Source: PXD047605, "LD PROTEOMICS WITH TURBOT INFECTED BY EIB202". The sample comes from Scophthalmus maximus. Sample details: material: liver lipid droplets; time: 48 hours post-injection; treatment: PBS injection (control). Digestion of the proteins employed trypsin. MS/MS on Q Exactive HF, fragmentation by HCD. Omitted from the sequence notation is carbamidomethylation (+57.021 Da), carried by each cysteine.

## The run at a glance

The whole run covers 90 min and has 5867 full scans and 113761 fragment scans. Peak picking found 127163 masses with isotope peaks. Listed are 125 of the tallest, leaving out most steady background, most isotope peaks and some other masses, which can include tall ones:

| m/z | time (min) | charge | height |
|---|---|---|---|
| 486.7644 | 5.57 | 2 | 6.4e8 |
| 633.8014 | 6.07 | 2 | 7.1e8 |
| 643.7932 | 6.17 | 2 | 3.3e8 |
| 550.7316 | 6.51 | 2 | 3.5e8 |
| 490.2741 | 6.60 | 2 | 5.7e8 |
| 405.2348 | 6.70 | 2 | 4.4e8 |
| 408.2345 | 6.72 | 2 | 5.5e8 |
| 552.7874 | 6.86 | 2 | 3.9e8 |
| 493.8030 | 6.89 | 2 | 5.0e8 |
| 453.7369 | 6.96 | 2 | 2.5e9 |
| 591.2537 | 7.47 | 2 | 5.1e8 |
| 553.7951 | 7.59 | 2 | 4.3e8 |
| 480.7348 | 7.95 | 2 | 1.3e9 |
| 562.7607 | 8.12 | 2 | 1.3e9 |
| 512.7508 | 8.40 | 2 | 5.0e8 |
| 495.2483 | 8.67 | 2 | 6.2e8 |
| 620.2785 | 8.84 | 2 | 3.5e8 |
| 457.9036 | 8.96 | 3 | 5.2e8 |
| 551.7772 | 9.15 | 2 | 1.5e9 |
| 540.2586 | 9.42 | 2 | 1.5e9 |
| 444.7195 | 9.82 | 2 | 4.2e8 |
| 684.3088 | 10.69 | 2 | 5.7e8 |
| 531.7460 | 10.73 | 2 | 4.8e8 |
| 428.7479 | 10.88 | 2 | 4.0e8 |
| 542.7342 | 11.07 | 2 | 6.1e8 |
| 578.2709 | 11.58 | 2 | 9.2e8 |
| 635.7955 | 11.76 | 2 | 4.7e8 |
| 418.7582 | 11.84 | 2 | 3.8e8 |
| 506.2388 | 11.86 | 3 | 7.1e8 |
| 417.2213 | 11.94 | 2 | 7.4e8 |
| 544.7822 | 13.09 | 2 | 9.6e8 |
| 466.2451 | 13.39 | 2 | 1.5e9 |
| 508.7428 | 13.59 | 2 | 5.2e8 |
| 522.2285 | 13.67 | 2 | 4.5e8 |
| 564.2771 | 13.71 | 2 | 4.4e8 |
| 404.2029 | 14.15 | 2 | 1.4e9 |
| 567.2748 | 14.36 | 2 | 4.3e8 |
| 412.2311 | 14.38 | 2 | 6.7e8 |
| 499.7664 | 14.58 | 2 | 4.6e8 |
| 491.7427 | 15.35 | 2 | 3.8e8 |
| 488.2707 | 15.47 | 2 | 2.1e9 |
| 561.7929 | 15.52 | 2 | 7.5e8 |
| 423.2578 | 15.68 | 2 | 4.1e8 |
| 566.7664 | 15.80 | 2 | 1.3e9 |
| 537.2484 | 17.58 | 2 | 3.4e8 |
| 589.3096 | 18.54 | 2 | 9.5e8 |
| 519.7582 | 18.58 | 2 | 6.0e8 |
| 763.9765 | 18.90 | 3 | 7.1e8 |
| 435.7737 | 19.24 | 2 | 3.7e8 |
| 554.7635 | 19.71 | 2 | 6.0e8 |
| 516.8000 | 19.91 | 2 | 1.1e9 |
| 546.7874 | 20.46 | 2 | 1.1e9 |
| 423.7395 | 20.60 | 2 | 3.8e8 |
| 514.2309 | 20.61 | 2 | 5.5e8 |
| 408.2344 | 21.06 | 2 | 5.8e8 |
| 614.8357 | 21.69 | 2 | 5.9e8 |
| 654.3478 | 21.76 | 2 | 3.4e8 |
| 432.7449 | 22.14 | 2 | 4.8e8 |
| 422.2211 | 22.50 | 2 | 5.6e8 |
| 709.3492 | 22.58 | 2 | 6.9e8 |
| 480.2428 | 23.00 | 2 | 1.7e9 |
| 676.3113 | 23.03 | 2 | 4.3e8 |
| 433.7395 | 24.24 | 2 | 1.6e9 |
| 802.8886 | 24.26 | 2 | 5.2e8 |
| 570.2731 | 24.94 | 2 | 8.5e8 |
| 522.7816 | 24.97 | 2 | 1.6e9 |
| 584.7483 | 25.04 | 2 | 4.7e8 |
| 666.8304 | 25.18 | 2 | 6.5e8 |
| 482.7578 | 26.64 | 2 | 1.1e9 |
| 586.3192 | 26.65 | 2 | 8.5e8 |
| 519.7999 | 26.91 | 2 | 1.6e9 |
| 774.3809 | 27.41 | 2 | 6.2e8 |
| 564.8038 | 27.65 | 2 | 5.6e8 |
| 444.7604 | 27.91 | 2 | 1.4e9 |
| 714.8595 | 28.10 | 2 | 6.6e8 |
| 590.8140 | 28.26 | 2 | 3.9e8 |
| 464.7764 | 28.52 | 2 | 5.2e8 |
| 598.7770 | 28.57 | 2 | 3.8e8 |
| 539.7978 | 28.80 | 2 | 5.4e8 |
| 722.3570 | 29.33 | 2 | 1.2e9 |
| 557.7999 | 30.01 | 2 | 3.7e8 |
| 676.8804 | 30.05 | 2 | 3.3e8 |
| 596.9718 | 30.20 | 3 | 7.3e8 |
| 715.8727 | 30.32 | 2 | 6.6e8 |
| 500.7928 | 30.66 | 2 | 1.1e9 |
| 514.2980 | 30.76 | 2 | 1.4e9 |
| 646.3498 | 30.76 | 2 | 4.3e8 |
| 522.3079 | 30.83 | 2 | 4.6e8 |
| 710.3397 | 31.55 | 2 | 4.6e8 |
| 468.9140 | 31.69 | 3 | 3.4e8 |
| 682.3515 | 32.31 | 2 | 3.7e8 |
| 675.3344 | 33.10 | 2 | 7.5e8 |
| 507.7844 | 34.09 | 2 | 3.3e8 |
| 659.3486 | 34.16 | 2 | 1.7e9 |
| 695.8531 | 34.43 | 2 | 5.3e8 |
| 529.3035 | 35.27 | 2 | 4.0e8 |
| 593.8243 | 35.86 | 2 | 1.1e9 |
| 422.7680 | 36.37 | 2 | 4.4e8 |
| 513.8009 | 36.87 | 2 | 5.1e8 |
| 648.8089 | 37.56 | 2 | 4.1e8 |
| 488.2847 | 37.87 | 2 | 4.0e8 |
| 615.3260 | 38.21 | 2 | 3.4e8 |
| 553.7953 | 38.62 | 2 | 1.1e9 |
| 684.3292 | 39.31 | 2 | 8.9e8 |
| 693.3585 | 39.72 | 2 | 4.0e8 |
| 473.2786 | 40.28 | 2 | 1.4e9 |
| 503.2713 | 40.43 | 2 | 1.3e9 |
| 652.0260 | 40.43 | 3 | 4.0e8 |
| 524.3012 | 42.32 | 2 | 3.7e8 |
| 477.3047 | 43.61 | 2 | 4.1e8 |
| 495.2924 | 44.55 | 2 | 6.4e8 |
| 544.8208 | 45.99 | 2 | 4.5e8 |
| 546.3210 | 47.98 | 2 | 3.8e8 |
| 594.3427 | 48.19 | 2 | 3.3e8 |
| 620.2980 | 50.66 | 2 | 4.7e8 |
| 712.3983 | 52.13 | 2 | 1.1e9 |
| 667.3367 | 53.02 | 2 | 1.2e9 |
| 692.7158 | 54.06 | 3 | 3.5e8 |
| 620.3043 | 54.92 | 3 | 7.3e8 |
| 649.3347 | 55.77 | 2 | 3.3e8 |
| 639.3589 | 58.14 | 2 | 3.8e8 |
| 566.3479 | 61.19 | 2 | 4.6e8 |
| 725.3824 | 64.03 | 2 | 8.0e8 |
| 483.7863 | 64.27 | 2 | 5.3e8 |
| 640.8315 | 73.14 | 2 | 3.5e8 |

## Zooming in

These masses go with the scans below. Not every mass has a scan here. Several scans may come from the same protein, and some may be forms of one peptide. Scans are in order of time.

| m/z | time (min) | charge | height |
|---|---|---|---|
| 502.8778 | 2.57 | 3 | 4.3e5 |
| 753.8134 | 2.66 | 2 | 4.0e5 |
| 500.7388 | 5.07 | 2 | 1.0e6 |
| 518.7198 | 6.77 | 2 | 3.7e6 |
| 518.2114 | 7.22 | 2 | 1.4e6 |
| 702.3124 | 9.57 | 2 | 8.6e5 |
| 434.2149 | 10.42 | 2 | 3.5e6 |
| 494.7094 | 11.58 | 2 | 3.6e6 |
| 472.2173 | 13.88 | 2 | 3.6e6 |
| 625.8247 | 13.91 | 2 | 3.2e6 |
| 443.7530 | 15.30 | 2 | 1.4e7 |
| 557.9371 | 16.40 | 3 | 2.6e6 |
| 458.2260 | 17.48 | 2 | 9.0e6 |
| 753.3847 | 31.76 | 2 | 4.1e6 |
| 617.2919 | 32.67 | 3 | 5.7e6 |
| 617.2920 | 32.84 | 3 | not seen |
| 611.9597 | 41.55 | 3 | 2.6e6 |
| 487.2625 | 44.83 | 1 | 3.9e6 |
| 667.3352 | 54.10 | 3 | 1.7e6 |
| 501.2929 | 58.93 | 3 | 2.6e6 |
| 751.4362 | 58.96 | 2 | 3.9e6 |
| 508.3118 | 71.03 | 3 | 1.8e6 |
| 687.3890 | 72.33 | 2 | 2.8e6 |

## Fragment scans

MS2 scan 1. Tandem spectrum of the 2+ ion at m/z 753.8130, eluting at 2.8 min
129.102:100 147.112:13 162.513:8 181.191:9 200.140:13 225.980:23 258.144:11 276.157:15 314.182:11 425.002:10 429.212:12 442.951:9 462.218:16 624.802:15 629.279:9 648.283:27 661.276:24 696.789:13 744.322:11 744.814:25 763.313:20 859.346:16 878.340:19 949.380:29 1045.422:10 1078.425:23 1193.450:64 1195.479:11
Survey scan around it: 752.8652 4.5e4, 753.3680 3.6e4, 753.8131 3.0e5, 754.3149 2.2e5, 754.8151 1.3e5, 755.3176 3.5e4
Proposed peptide: GGAKDEADDGEGEEK
Confidence: 99%
Lower-ranked matches: none
Fragment annotation: y1-H2O (129.10) | y1 (147.11) | int(AK) (200.14) | y2-H2O (258.14) | y2 (276.16) | b4 (314.18) | b5 (429.21) | y4 (462.22) | b7 (629.28) | y6 (648.28) | y12++ (661.28) | y13++ (696.79) | b8 (744.32) | p-H2O++ (744.81) | y7 (763.31) | b9 (859.35) | y8 (878.34) | y9 (949.38) | b11 (1045.42) | y10 (1078.43) | y11 (1193.45)

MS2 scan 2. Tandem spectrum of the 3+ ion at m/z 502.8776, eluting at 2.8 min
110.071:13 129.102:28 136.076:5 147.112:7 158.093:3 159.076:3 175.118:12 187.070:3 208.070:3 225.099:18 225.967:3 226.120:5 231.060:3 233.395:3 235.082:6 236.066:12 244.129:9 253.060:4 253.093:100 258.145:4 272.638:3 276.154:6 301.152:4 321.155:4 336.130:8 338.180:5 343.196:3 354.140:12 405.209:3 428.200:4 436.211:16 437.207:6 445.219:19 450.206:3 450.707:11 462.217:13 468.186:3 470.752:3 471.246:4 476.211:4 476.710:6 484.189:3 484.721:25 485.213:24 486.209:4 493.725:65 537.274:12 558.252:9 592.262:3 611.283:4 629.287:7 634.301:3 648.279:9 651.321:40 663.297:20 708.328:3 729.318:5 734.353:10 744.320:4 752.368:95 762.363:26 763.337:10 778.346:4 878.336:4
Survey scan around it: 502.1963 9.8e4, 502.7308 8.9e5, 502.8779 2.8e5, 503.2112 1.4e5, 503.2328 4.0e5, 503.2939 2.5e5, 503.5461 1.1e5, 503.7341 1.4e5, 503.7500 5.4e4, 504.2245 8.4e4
Same neutral mass as scan 1, at another charge and at about the same time. The peaks in common include scan 1's b7, b8, y1, y2, y4, y6 and y8.
Proposed peptide: GGAKDEADDGEGEEK
Confidence: 90%
Lower-ranked matches: none
Fragment annotation: y1-H2O (129.10) | y1 (147.11) | a3 (158.09) | y2-H2O (258.15) | y2 (276.15) | y4 (462.22) | b6 (558.25) | b7-H2O (611.28) | b7 (629.29) | y6 (648.28) | b8 (744.32) | y8 (878.34)
Further peaks fit a co-eluting peptide: DHTNAQYR [z=2] - y1 (175.12) | b2 (253.09) | y2 (338.18) | b3 (354.14) | b4 (468.19) | y4 (537.27) | y5 (651.32) | y6 (752.37)

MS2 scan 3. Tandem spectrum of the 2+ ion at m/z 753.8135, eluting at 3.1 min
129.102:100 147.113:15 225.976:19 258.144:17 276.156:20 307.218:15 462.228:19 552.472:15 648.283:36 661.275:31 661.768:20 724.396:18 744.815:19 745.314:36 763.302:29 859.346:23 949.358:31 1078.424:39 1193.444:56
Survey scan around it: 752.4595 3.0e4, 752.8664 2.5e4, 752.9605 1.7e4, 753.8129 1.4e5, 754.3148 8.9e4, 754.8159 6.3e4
The same precursor as scan 1 and at about the same time. The peaks in common include scan 1's y1, y2, y4, y6, y7, y10, y11 and y12++.
Proposed peptide: GGAKDEADDGEGEEK
Confidence: 99%
Lower-ranked matches: none
Fragment annotation: y1-H2O (129.10) | y1 (147.11) | y2-H2O (258.14) | y2 (276.16) | y4 (462.23) | y6 (648.28) | y12++ (661.28) | p-H2O++ (744.82) | p-NH3++ (745.31) | y7 (763.30) | b9 (859.35) | y10 (1078.42) | y11 (1193.44)

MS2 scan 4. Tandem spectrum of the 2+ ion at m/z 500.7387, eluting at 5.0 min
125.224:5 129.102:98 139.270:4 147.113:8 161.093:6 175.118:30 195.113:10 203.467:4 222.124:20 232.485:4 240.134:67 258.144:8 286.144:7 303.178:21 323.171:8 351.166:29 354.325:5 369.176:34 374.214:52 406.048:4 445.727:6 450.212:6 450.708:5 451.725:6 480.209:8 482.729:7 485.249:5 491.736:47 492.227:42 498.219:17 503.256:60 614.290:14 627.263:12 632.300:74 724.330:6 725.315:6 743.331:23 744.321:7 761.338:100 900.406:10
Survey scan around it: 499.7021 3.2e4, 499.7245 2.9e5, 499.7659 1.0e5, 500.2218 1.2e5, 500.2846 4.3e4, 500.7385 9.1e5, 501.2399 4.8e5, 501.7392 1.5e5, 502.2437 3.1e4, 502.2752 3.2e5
Proposed peptide: [Gln->pyro-Glu]-QKEEEAQR
Confidence: 99%
Lower-ranked matches: none
Fragment annotation: y1 (175.12) | b2-H2O (222.12) | b2 (240.13) | int(KE) (258.14) | y2 (303.18) | b3-H2O (351.17) | b3 (369.18) | y3 (374.21) | b4-H2O (480.21) | y4-H2O (485.25) | p-H2O++ (491.74) | p-NH3++ (492.23) | b4 (498.22) | y4 (503.26) | y5-H2O (614.29) | b5 (627.26) | y5 (632.30) | y6-H2O (743.33) | y6-NH3 (744.32) | y6 (761.34)

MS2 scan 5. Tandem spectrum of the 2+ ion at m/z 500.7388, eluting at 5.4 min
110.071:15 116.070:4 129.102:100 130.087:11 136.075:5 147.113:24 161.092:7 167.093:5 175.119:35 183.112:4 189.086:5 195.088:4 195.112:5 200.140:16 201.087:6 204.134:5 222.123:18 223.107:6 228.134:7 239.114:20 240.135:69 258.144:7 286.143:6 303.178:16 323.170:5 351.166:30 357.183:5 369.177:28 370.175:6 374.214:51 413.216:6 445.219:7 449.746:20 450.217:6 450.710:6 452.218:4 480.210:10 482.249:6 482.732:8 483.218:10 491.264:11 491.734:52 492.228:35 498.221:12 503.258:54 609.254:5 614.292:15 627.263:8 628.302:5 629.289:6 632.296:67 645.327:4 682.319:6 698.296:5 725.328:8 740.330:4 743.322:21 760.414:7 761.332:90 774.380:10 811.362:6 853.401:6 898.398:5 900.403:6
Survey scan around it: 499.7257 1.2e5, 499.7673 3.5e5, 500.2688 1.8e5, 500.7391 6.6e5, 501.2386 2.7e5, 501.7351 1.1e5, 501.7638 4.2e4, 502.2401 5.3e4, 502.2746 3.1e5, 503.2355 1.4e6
The same precursor as scan 4 and at about the same time. The peaks in common include scan 4's b3, b4, b5, y1, y2, y3, y4 and y5.
Proposed peptide: [Gln->pyro-Glu]-QKEEEAQR
Confidence: 99%
Lower-ranked matches: none
Fragment annotation: y1 (175.12) | int(EA) (201.09) | b2-H2O (222.12) | b2-NH3 (223.11) | b2 (240.14) | int(KE) (258.14) | y2 (303.18) | b3-H2O (351.17) | y3-NH3 (357.18) | b3 (369.18) | y3 (374.21) | y7++ (445.22) | b4-H2O (480.21) | p-H2O++ (491.73) | p-NH3++ (492.23) | b4 (498.22) | y4 (503.26) | b5-H2O (609.25) | y5-H2O (614.29) | b5 (627.26) | y5 (632.30) | b6 (698.30) | y6-H2O (743.32)

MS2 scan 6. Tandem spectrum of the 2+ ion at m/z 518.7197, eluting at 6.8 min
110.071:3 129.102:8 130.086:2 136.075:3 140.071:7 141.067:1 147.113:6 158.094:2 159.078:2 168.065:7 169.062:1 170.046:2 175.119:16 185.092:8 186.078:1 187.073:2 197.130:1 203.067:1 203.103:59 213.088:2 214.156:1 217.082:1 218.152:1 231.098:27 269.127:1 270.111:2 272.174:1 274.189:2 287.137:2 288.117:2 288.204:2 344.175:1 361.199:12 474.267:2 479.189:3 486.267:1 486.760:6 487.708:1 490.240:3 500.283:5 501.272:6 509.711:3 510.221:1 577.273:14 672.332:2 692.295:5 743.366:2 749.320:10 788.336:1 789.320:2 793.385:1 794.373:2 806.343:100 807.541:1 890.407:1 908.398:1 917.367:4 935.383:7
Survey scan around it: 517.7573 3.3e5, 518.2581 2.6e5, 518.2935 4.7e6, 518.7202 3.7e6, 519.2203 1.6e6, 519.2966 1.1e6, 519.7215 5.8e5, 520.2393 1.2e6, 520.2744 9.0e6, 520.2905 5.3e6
Proposed peptide: TEGGDSEWR
Confidence: 99%
Lower-ranked matches: none
Fragment annotation: y1-NH3 (158.09) | y1 (175.12) | int(DS) (203.07) | a2 (203.10) | b2-H2O (213.09) | int(SE) (217.08) | b2 (231.10) | b3-H2O (270.11) | b3 (288.12) | y2-NH3 (344.18) | y2 (361.20) | y3 (490.24) | p-H2O++ (509.71) | y4 (577.27) | y5 (692.30) | y6 (749.32) | y7-H2O (788.34) | y7-NH3 (789.32) | y7 (806.34) | y8-H2O (917.37) | y8 (935.38)

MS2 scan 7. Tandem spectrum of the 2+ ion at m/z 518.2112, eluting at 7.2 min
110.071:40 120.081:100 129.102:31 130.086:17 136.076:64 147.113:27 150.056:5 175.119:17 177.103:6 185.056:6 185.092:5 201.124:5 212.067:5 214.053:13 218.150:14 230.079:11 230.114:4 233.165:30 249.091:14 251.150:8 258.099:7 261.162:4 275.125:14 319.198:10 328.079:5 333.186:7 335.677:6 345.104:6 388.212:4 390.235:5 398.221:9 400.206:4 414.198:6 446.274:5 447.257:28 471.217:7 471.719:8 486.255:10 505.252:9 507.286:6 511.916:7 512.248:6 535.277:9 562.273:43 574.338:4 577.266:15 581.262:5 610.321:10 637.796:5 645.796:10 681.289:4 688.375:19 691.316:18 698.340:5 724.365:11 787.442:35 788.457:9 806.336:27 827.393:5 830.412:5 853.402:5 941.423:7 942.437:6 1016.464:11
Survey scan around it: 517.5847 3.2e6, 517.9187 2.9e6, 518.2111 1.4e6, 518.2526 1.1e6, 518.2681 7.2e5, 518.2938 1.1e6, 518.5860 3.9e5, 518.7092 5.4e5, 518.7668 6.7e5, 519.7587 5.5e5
Proposed peptide: DNDEGGSWR
Confidence: 99%
Lower-ranked matches: none
Fragment annotation: y1 (175.12) | b2-H2O (212.07) | b2 (230.08) | b3-NH3 (328.08) | b3 (345.10) | y4 (505.25) | y5 (562.27) | y6 (691.32) | y7 (806.34)

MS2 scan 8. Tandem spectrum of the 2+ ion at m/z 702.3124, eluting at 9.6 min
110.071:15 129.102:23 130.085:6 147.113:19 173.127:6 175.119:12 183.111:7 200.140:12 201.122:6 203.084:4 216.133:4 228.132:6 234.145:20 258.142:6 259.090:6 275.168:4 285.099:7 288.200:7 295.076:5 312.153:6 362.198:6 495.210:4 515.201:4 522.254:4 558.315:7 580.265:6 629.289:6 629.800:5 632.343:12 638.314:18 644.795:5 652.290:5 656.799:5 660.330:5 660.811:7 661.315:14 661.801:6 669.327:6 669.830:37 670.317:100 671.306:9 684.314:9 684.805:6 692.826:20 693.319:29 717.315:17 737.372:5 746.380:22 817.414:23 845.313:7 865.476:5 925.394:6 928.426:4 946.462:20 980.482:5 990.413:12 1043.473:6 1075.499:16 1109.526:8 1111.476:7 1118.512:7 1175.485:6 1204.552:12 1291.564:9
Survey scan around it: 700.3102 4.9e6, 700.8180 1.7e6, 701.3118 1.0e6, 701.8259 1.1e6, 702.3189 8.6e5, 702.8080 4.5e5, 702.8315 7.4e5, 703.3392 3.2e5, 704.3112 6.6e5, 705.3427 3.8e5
Proposed peptide: M[Oxidation]M[Oxidation]EDKENFLSK
Confidence: 90%
Lower-ranked matches: none
Fragment annotation: y1-H2O (129.10) | y1-NH3 (130.09) | y1 (147.11) | y2-H2O (216.13) | y2 (234.15) | b2 (295.08) | p-H2O++ (693.32) | y6 (737.37) | y7 (865.48) | y8 (980.48) | y9 (1109.53)

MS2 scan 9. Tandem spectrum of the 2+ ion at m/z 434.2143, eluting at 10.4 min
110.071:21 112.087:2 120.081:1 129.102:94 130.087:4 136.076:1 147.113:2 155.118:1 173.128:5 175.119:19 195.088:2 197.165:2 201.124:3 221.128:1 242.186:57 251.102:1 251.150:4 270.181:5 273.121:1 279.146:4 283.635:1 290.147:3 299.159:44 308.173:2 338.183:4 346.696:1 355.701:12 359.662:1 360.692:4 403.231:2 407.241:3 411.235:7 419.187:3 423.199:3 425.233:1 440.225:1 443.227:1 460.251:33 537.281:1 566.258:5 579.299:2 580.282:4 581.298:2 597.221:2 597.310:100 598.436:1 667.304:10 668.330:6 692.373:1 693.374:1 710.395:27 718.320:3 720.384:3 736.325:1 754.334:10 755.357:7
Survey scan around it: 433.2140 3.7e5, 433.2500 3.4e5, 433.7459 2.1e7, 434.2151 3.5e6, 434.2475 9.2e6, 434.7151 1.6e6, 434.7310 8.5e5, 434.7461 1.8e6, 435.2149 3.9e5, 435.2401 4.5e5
Proposed peptide: LSTFEDR
Confidence: 90%
Lower-ranked matches: none
Fragment annotation: imm(R-NH3) (112.09) | imm(F) (120.08) | a2 (173.13) | y1 (175.12) | b2 (201.12) | y2-NH3 (273.12) | y4++ (283.64) | y2 (290.15) | y3 (419.19) | y4 (566.26) | y5 (667.30) | y6-H2O (736.33) | y6 (754.33)

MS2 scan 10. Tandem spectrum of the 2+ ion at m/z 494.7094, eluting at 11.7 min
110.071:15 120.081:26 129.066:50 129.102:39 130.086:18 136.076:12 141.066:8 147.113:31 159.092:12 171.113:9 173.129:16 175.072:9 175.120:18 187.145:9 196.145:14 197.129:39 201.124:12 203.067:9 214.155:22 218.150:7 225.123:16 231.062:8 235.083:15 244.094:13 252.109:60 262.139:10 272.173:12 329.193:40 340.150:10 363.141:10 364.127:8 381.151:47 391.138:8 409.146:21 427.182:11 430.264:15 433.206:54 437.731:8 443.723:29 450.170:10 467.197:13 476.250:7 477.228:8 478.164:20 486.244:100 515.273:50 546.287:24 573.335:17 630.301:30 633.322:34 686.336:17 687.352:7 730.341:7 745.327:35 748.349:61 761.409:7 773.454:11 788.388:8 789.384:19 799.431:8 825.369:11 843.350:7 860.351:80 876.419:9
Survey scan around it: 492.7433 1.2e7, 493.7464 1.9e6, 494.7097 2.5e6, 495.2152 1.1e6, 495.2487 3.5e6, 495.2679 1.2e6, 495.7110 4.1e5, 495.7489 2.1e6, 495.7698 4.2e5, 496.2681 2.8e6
Proposed peptide: GADDDWGPR
Confidence: 99%
Lower-ranked matches: none
Fragment annotation: b2 (129.07) | imm(W) (159.09) | y1 (175.12) | b3 (244.09) | y2 (272.17) | y3 (329.19) | y4 (515.27) | y5 (630.30) | y6 (745.33) | y7 (860.35)

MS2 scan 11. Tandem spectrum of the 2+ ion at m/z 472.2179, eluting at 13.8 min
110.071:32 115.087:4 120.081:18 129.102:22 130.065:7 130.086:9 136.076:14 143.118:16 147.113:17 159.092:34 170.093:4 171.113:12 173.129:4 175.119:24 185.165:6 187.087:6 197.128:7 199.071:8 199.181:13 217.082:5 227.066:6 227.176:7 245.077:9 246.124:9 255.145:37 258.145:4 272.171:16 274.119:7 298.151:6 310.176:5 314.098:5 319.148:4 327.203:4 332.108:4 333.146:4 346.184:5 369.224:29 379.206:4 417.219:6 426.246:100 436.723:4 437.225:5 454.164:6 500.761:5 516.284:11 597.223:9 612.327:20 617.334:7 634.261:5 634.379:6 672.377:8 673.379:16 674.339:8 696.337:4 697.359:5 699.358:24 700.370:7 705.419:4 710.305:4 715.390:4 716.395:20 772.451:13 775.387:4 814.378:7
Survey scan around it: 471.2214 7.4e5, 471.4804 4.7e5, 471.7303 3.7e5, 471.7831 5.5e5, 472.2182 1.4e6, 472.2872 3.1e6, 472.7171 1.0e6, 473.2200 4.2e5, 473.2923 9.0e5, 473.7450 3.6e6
Proposed peptide: EDSWGPPR
Confidence: 99%
Lower-ranked matches: none
Fragment annotation: imm(W) (159.09) | y1 (175.12) | a2 (217.08) | b2-H2O (227.07) | b2 (245.08) | int(SW-CO) (246.12) | y2-NH3 (255.15) | y2 (272.17) | int(SW) (274.12) | y5-NH3++ (298.15) | b3-H2O (314.10) | b3 (332.11) | y3 (369.22) | y4 (426.25) | y5 (612.33) | y6 (699.36) | y7 (814.38)
Further peaks fit a co-eluting peptide: AVVGVVAGGGR [z=2] - b2 (171.11) | b4 (327.20) | y4 (346.18) | y5 (417.22) | y8 (672.38)

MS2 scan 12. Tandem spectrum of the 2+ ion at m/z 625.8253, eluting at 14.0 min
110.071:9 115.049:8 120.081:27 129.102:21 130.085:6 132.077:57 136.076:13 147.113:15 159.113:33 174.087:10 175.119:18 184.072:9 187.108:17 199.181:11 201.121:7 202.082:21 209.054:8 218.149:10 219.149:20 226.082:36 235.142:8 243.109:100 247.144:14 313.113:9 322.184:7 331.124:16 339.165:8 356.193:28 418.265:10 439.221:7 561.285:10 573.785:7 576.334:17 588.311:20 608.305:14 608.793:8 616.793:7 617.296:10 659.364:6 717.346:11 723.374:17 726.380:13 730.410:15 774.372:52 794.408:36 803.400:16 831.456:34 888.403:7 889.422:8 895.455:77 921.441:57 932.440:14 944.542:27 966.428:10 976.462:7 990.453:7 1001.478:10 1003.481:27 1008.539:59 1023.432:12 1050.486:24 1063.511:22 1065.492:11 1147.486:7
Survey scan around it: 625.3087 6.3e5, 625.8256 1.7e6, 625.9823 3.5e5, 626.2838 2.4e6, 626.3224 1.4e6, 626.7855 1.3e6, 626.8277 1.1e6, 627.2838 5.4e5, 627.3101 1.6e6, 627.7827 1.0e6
Proposed peptide: NQLTAM[Oxidation]SASLAK
Confidence: 99%
Lower-ranked matches: none
Fragment annotation: y1-H2O (129.10) | y1-NH3 (130.09) | y1 (147.11) | y2-NH3 (201.12) | y2 (218.15) | b2-NH3 (226.08) | b2 (243.11) | b3-NH3 (339.17) | b3 (356.19) | y4 (418.27) | y9-H2O++ (439.22) | y6 (576.33) | y7 (723.37) | y8-CH4SO (730.41) | y8 (794.41) | y9-CH4SO (831.46) | y9 (895.46) | y10-CH4SO (944.54) | y10 (1008.54)
Further peaks fit a co-eluting peptide: NSEFGEGNELR [z=2] - y1 (175.12) | b2 (202.08) | b3 (331.12) | y5 (588.31) | y7 (774.37) | y8 (921.44) | y9 (1050.49)

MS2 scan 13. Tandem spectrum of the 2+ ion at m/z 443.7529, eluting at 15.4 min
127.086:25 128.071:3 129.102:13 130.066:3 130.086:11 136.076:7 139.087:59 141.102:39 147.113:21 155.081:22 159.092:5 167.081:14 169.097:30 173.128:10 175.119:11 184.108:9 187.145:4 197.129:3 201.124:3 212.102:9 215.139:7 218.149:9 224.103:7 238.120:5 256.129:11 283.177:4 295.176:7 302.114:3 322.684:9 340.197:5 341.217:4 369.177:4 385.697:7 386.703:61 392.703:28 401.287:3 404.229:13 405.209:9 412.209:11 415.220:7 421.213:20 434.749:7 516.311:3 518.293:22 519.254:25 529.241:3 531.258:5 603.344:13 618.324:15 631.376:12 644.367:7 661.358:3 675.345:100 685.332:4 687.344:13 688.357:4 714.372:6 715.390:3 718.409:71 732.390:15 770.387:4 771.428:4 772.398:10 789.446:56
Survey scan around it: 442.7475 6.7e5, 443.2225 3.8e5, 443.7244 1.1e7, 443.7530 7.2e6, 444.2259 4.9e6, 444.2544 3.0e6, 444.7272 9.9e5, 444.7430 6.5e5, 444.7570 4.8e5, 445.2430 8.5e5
Proposed peptide: PASILTER
Confidence: 99%
Lower-ranked matches: none
Fragment annotation: a2 (141.10) | b2 (169.10) | y1 (175.12) | b3-H2O (238.12) | b3 (256.13) | y3 (405.21) | p-H2O++ (434.75) | y4 (518.29) | y5 (631.38) | y6 (718.41) | y7-H2O (771.43) | y7 (789.45)

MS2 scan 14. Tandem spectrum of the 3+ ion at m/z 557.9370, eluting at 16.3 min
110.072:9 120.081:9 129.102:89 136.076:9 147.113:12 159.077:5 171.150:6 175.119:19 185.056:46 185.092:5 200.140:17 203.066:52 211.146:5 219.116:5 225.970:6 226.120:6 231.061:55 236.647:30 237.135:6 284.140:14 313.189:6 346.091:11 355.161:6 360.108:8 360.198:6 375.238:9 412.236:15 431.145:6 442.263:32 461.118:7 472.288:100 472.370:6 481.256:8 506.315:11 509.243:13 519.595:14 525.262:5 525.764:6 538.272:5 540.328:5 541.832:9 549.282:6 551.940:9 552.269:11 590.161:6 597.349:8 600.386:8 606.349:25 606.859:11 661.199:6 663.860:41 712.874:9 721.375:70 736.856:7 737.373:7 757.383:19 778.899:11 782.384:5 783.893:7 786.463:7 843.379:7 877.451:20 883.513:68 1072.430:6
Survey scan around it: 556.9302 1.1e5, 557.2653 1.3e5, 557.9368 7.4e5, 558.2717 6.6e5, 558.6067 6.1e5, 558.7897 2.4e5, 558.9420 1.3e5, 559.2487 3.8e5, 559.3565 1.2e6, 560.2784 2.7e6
Proposed peptide: DDDDEAKPWKPLSR
Confidence: 99%
Lower-ranked matches: none
Fragment annotation: y1 (175.12) | int(AK) (200.14) | a2 (203.07) | int(PL) (211.15) | b2 (231.06) | y4++ (236.65) | int(PW) (284.14) | b3 (346.09) | int(DDE) (360.11) | y3 (375.24) | int(KPW) (412.24) | int(DDEA) (431.15) | y7++ (442.26) | b4 (461.12) | y4 (472.29) | y12+++ (481.26) | y8++ (506.32) | y13+++ (519.60) | int(KPWK) (540.33) | y9++ (541.83) | p-H2O+++ (551.94) | p-NH3+++ (552.27) | b5 (590.16) | y10-H2O++ (597.35) | y5 (600.39) | y10++ (606.35) | b6 (661.20) | y11++ (663.86) | y12-NH3++ (712.87) | y12++ (721.38) | y13++ (778.90) | y6 (786.46) | y7 (883.51) | b9 (1072.43)

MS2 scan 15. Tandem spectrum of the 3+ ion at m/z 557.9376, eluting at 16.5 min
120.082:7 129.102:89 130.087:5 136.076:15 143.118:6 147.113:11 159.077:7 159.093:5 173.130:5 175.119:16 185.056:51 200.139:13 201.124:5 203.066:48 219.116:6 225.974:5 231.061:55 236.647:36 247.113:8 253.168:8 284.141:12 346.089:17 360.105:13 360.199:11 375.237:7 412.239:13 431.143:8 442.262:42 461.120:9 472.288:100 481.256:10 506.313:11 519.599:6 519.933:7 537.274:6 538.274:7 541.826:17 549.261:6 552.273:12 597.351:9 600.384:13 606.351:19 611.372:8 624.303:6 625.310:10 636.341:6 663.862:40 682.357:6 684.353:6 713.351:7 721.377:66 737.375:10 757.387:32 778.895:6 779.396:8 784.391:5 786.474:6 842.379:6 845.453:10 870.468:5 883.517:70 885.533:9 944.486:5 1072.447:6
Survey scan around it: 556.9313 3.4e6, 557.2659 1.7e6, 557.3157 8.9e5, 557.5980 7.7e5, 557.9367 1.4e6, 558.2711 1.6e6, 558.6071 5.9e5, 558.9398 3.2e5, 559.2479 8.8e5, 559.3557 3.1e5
The same precursor as scan 14 and at about the same time. Shared peaks include scan 14's y8++, y9++, y10++, y11++, y12++, y12+++, y13++ and y13+++.
Proposed peptide: DDDDEAKPWKPLSR
Confidence: 99%
Lower-ranked matches: none
Fragment annotation: imm(W) (159.09) | int(LS-CO) (173.13) | y1 (175.12) | int(AK) (200.14) | int(LS) (201.12) | a2 (203.07) | b2 (231.06) | y4++ (236.65) | int(PW) (284.14) | b3 (346.09) | int(DDE) (360.11) | y3 (375.24) | int(KPW) (412.24) | int(DDEA) (431.14) | y7++ (442.26) | b4 (461.12) | y4 (472.29) | y12+++ (481.26) | y8++ (506.31) | y13+++ (519.60) | y13+++ 13C (519.93) | y9++ (541.83) | y10-H2O++ (597.35) | y5 (600.38) | y10++ (606.35) | y11++ (663.86) | y12++ (721.38) | y13++ (778.90) | y13++ 13C (779.40) | y6 (786.47) | y7 (883.52)

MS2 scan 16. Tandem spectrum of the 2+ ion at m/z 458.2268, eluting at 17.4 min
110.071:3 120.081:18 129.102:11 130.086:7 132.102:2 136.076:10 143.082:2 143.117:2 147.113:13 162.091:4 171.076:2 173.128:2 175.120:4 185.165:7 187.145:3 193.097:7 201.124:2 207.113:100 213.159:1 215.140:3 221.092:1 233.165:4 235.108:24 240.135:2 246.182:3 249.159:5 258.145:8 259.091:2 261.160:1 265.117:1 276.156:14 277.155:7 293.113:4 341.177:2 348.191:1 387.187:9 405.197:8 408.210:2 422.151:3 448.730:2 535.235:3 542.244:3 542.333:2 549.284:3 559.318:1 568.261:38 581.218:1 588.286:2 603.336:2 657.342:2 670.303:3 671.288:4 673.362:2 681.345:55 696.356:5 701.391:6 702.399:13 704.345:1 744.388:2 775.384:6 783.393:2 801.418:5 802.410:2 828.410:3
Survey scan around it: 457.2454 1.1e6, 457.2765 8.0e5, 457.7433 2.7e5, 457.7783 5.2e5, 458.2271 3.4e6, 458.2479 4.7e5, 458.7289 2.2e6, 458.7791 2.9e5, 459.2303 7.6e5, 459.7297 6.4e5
Proposed peptide: SFIYEEK
Confidence: 99%
Lower-ranked matches: none
Fragment annotation: imm(F) (120.08) | y1-H2O (129.10) | y1-NH3 (130.09) | imm(Y) (136.08) | y1 (147.11) | a2 (207.11) | int(FI-CO) (233.17) | b2 (235.11) | int(IY-CO) (249.16) | y2-H2O (258.15) | int(EE) (259.09) | int(FI) (261.16) | int(YE-CO) (265.12) | y2 (276.16) | int(IY) (277.16) | int(YE) (293.11) | y5++ (341.18) | b3 (348.19) | y3-H2O (387.19) | y3 (405.20) | y4 (568.26) | y5 (681.35) | y6 (828.41)

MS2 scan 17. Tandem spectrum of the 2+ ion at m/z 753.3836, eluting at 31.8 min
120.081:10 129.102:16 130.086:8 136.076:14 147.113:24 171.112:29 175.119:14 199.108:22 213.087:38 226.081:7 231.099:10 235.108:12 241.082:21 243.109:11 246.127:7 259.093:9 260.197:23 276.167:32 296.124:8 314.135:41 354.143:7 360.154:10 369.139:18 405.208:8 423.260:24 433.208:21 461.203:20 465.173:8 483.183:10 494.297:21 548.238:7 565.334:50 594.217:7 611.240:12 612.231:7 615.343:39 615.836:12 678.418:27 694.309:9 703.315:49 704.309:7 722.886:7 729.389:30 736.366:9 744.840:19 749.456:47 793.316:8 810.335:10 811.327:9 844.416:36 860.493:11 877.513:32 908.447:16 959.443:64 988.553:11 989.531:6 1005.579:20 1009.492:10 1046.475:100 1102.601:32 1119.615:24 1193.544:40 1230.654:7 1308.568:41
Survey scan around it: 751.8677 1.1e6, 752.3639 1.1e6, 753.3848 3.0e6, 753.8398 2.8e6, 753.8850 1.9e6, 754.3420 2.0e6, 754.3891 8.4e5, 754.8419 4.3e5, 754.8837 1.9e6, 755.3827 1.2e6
Proposed peptide: EEQNQQAIAAYLK
Confidence: 99%
Lower-ranked matches: none
Fragment annotation: y1-H2O (129.10) | y1-NH3 (130.09) | imm(Y) (136.08) | y1 (147.11) | a2 (231.10) | b2-H2O (241.08) | b2 (259.09) | y2 (260.20) | b3-H2O (369.14) | y3 (423.26) | b4-H2O (483.18) | y4 (494.30) | y5 (565.33) | b5-H2O (611.24) | b5-NH3 (612.23) | y6 (678.42) | y7 (749.46) | b7-H2O (810.34) | b7-NH3 (811.33) | y8-NH3 (860.49) | y8 (877.51) | y9-NH3 (988.55) | y9 (1005.58) | y10 (1119.62) | y11-NH3 (1230.65)
Further peaks fit a co-eluting peptide: TPDFSNDNPLETR [z=2] - y1 (175.12) | b2 (199.11) | y2 (276.17) | b3 (314.14) | y3 (405.21) | b4 (461.20) | b5 (548.24) | y5 (615.34) | y6 (729.39) | y7 (844.42)

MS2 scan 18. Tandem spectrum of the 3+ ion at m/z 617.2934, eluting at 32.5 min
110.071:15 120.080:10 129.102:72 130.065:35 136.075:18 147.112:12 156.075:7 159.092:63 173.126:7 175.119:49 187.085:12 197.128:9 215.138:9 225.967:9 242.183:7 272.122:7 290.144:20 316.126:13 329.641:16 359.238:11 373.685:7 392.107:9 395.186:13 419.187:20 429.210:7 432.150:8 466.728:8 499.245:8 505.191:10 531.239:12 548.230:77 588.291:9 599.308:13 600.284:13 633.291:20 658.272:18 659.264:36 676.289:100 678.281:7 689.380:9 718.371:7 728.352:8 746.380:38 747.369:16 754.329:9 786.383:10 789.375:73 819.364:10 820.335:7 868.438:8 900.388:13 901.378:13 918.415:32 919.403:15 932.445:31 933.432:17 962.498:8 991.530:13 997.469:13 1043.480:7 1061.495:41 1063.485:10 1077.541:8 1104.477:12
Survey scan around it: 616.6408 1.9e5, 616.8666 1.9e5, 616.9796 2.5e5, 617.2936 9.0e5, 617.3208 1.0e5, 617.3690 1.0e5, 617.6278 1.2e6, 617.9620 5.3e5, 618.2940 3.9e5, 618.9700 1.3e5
Proposed peptide: IKDM[Oxidation]ELWELQEEDR
Confidence: 98%
Lower-ranked matches: none
Fragment annotation: imm(W) (159.09) | y1 (175.12) | b2 (242.18) | y2 (290.14) | int(WE) (316.13) | y5-H2O++ (329.64) | b6++ (373.69) | y6++ (395.19) | y3 (419.19) | int(ELW) (429.21) | b7++ (466.73) | int(DM[Oxidation]EL) (505.19) | y4 (548.23) | y9-H2O++ (600.28) | b5 (633.29) | y5-H2O (658.27) | y5-NH3 (659.26) | y5 (676.29) | b6-H2O (728.35) | b6 (746.38) | y6 (789.38) | y7-NH3 (901.38) | y7 (918.42) | b7 (932.45) | b8-H2O (1043.48) | b8 (1061.50) | y8 (1104.48)

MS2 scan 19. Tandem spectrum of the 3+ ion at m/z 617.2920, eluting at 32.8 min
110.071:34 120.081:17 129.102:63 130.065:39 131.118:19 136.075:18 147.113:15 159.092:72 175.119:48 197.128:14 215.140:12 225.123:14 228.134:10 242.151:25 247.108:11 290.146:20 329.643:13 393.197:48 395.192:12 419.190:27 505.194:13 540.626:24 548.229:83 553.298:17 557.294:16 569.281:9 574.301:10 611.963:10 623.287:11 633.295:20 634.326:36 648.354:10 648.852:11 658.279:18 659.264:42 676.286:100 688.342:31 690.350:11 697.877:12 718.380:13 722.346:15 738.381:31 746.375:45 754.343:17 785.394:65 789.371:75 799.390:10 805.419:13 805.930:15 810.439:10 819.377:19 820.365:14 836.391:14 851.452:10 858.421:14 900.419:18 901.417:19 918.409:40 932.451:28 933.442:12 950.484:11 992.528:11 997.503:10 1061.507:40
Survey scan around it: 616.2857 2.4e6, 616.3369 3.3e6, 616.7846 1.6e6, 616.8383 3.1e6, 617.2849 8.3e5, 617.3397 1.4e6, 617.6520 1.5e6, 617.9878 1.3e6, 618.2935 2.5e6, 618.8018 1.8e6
The same precursor as scan 18 and at about the same time. Recurring here: that scan's y1, y2, y3, y4, y5, y6, y6++ and y7.
Proposed peptide: IKDM[Oxidation]ELWELQEEDR
Confidence: 99%
Lower-ranked matches: none
Fragment annotation: imm(W) (159.09) | y1 (175.12) | int(LQ) (242.15) | y2 (290.15) | y5-H2O++ (329.64) | y6++ (395.19) | y3 (419.19) | int(DM[Oxidation]EL) (505.19) | y4 (548.23) | b5 (633.30) | y5-H2O (658.28) | y5-NH3 (659.26) | y5 (676.29) | a6 (718.38) | b6 (746.38) | y6 (789.37) | y7-H2O (900.42) | y7-H2O 13C (901.42) | y7 (918.41) | b7 (932.45) | b8-CH4SO (997.50) | b8 (1061.51)

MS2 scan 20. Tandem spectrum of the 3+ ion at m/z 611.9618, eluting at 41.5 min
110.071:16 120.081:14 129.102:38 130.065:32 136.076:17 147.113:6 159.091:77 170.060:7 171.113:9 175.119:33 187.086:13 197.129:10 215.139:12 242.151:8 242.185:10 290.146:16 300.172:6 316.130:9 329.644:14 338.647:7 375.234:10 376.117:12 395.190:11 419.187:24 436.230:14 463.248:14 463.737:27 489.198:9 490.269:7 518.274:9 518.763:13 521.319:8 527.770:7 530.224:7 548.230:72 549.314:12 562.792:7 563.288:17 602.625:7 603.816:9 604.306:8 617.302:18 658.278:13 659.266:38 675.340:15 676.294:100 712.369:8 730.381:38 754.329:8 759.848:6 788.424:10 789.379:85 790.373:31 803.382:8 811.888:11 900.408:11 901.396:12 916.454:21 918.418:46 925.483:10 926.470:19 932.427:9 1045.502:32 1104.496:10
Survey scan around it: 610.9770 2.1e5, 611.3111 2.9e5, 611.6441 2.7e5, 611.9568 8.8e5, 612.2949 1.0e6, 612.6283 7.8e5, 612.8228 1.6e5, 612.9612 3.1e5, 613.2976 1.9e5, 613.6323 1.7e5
Relative to scan 19, the neutral mass is about 15.99 Da lighter. The peaks in common include that scan's y1, y2, y3, y4, y5, y6, y6++ and y7. Moved by the same mass: scan 19's b5 to 617.30, b6 to 730.38, b7 to 916.45, b8 to 1045.50.
Proposed peptide: IKDMELWELQEEDR
Confidence: 99%
Lower-ranked matches: none
Fragment annotation: imm(W) (159.09) | y1 (175.12) | int(LQ) (242.15) | b2 (242.19) | y2 (290.15) | int(LW) (300.17) | int(WE) (316.13) | y5-H2O++ (329.64) | y5++ (338.65) | int(DME) (376.12) | y6++ (395.19) | y3 (419.19) | int(DMEL) (489.20) | y4-H2O (530.22) | y4 (548.23) | b5 (617.30) | y5-H2O (658.28) | y5-NH3 (659.27) | y5 (676.29) | b6-H2O (712.37) | b6 (730.38) | y6 (789.38) | y7-H2O (900.41) | y7-NH3 (901.40) | b7 (916.45) | y7 (918.42) | b8 (1045.50) | y8 (1104.50)

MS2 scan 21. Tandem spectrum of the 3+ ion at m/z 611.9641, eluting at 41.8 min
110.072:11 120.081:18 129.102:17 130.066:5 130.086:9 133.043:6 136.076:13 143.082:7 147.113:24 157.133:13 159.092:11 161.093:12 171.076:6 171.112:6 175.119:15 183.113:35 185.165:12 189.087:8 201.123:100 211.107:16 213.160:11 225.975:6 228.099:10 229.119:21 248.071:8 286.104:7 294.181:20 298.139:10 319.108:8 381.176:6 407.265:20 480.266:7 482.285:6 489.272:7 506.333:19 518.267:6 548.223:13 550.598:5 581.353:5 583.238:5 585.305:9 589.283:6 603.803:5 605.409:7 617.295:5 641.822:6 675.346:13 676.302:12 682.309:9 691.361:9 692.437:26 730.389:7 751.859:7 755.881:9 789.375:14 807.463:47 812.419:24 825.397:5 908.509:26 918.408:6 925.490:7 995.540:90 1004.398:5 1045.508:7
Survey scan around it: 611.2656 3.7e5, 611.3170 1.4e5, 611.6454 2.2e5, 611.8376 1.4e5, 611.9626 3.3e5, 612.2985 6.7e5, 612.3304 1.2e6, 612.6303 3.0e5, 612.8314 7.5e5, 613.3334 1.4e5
The same precursor as scan 20 and at about the same time. Recurring here: that scan's b5, b6, b8, y1, y4, y5, y6 and y7.
Proposed peptide: IKDMELWELQEEDR
Confidence: 90%
Lower-ranked matches: none
Fragment annotation: imm(W) (159.09) | y1 (175.12) | y4 (548.22) | b5 (617.30) | y5 (676.30) | b6 (730.39) | y6 (789.38) | y7 (918.41) | b8 (1045.51)

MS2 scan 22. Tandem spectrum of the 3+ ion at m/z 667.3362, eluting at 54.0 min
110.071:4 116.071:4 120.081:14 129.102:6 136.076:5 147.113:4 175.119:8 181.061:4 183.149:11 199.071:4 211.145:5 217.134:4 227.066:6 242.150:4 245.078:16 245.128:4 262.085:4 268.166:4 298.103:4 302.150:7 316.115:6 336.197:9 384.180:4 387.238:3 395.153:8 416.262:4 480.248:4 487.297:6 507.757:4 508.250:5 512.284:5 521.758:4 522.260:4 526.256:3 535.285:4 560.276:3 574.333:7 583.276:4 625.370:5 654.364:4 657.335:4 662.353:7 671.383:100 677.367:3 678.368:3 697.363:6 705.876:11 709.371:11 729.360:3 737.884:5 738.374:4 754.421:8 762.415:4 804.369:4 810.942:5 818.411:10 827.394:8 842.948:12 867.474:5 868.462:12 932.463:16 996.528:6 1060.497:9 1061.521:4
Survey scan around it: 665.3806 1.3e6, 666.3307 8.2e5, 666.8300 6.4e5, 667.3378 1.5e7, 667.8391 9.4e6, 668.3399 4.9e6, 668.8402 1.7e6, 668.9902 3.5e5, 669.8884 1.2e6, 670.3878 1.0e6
Proposed peptide: EDAPLGPFLQNM[Oxidation]PSAQIR
Confidence: 99%
Lower-ranked matches: none
Fragment annotation: imm(F) (120.08) | y1 (175.12) | int(PL-CO) (183.15) | int(PL) (211.15) | int(PF-CO) (217.13) | b2-H2O (227.07) | int(LQ) (242.15) | b2 (245.08) | int(PF) (245.13) | int(NM[Oxidation]) (262.09) | int(PLG) (268.17) | b3-H2O (298.10) | int(GPF) (302.15) | b3 (316.12) | y6++ (336.20) | b4-H2O (395.15) | y3 (416.26) | y4 (487.30) | b5-H2O (508.25) | y9-H2O++ (521.76) | y9-NH3++ (522.26) | b5 (526.26) | y5 (574.33) | b6 (583.28) | int(PLGPFL) (625.37) | y6-NH3 (654.36) | y6 (671.38) | y12-CH4SO++ (677.37) | y13-CH4SO++ (705.88) | y12++ (709.37) | y13-NH3++ (729.36) | y13++ (737.88) | y7-CH4SO (754.42) | y7 (818.41) | b8 (827.39) | y15++ (842.95) | y8-CH4SO (868.46) | y8 (932.46) | y9-CH4SO (996.53)

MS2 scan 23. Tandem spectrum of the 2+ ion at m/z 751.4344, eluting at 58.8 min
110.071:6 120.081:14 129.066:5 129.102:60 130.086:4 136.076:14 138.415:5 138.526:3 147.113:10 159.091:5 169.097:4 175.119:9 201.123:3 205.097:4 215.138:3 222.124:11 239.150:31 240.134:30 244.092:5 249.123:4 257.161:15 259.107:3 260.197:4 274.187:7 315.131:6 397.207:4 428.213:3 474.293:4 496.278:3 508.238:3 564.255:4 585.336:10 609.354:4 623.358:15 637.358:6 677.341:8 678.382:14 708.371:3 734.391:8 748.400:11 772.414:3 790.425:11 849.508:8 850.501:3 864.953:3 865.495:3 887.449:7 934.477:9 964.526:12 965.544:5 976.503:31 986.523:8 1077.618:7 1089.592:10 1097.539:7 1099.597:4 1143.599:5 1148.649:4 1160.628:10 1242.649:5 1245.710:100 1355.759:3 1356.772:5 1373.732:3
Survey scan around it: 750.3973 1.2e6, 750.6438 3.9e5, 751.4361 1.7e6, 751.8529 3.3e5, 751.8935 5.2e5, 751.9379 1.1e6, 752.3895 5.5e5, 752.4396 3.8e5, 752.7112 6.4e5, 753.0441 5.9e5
Proposed peptide: KQPALDVLYDVIK
Confidence: 99%
Lower-ranked matches: none
Fragment annotation: y1-H2O (129.10) | y1-NH3 (130.09) | imm(Y) (136.08) | y1 (147.11) | int(PA) (169.10) | b2-H2O (239.15) | b2-NH3 (240.13) | b2 (257.16) | y2 (260.20) | int(PALD) (397.21) | y4 (474.29) | int(PALDV) (496.28) | y11++ (623.36) | y5 (637.36) | b12++ (678.38) | y7 (849.51) | y8 (964.53) | y9 (1077.62) | b10 (1143.60) | y10 (1148.65) | y11 (1245.71) | b12 (1355.76) | b12 13C (1356.77)

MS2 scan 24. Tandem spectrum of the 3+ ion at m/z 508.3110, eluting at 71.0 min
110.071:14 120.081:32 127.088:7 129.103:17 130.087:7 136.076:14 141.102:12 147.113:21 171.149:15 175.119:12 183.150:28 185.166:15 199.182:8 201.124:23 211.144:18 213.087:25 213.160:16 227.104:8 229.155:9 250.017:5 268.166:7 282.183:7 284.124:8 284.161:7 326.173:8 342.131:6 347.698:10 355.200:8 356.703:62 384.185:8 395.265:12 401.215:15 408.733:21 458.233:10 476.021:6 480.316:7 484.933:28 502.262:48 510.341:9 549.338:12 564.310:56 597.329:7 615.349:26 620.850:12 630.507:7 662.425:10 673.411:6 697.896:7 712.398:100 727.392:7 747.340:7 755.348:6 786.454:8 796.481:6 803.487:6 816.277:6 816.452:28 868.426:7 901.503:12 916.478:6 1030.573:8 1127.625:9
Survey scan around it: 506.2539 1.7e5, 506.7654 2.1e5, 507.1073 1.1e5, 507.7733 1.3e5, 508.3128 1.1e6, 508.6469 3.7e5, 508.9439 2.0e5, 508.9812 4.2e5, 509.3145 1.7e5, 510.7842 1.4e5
Proposed peptide: VLLATLSIPITPER
Confidence: 90%
Lower-ranked matches: none
Fragment annotation: y1 (175.12) | a2 (185.17) | b2 (213.16) | y6-H2O++ (347.70) | y6++ (356.70) | y3-NH3 (384.19) | y3 (401.22) | b5-H2O (480.32) | y4 (502.26) | y5 (615.35) | y6 (712.40)

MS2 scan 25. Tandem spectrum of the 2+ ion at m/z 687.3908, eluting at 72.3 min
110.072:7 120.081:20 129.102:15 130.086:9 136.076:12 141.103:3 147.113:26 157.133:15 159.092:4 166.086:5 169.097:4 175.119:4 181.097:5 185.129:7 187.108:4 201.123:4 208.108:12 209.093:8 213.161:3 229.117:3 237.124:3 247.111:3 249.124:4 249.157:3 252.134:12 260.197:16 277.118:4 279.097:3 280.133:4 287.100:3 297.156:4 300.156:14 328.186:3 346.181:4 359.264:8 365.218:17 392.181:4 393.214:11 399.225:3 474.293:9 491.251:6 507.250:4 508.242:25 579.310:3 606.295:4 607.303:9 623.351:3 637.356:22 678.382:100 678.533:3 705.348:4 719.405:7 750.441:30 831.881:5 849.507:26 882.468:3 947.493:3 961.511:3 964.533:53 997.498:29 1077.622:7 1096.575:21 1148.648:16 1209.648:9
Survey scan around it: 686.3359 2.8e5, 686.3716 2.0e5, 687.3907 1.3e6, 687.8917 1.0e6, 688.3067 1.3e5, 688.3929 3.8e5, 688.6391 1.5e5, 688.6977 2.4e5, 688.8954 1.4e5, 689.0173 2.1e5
Against scan 23, the neutral mass is about 128.09 Da lighter. Shared peaks include that scan's y2, y4, y5, y7, y8, y9, y10 and y11++.
Proposed peptide: QPALDVLYDVIK
Confidence: 99%
Lower-ranked matches: none
Fragment annotation: y1-H2O (129.10) | y1-NH3 (130.09) | imm(Y) (136.08) | int(PA-CO) (141.10) | y1 (147.11) | int(AL-CO) (157.13) | int(PA) (169.10) | int(AL) (185.13) | int(LD-CO) (201.12) | b2-H2O (208.11) | b2-NH3 (209.09) | int(VL) (213.16) | int(LD) (229.12) | y2 (260.20) | int(YD) (279.10) | b3-NH3 (280.13) | b3 (297.16) | int(ALD) (300.16) | int(LDV) (328.19) | y3 (359.26) | int(LYD) (392.18) | b4-NH3 (393.21) | int(ALDV) (399.23) | y4 (474.29) | int(DVLY) (491.25) | b5-H2O (507.25) | b5-NH3 (508.24) | b6-NH3 (607.30) | y11++ (623.35) | y5 (637.36) | p-H2O++ (678.38) | b7-H2O (719.41) | y6 (750.44) | y7 (849.51) | b8-H2O (882.47) | y8 (964.53) | b9-H2O (997.50) | y9 (1077.62) | b10-H2O (1096.58) | y10 (1148.65) | b11-H2O (1209.65)

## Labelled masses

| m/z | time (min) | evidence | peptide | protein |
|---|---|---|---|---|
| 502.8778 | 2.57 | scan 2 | GGAKDEADDGEGEEK | EIF3A |
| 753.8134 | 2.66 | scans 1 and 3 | GGAKDEADDGEGEEK | EIF3A |
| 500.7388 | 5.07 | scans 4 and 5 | [Gln->pyro-Glu]-QKEEEAQR | EIF3A |
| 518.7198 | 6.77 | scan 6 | TEGGDSEWR | EIF3A |
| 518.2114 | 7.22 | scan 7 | DNDEGGSWR | EIF3A |
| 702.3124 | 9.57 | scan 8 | M[Oxidation]M[Oxidation]EDKENFLSK | EIF3A |
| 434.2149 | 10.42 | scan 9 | LSTFEDR | EIF3A |
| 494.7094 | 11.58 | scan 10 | GADDDWGPR | EIF3A |
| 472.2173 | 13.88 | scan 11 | EDSWGPPR | EIF3A |
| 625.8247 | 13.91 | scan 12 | NQLTAM[Oxidation]SASLAK | EIF3A |
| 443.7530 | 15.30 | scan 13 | PASILTER | EIF3A |
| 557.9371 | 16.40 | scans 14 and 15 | DDDDEAKPWKPLSR | EIF3A |
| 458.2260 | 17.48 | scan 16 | SFIYEEK | EIF3A |
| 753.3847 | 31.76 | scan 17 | EEQNQQAIAAYLK | EIF3A |
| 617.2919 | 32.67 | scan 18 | IKDM[Oxidation]ELWELQEEDR | EIF3A |
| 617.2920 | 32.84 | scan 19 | IKDM[Oxidation]ELWELQEEDR | EIF3A |
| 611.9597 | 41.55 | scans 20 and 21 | IKDMELWELQEEDR | EIF3A |
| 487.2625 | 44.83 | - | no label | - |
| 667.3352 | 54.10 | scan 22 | EDAPLGPFLQNM[Oxidation]PSAQIR | EIF3A |
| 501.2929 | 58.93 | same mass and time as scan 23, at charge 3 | KQPALDVLYDVIK | EIF3A |
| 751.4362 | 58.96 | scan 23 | KQPALDVLYDVIK | EIF3A |
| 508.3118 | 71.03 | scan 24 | VLLATLSIPITPER | EIF3A |
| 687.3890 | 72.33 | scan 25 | QPALDVLYDVIK | EIF3A |

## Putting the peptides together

- Scans 1, 2, 3, 4, 5, 6, 7, 8, 9, 10, 11, 12, 13, 14, 15, 16, 17, 18, 19, 20, 21, 22, 23, 24 and 25: 18 peptides of Eukaryotic translation initiation factor 3 subunit A (EIF3A, A0A6A4RWP4). These scans cover residues 24-36, 322-335, 503-532, 539-559, 719-732, 753-763, 769-782, 809-816, 902-910, 1061-1069, 1090-1103, 1117-1139 and 1204-1212 of its 1265 residues.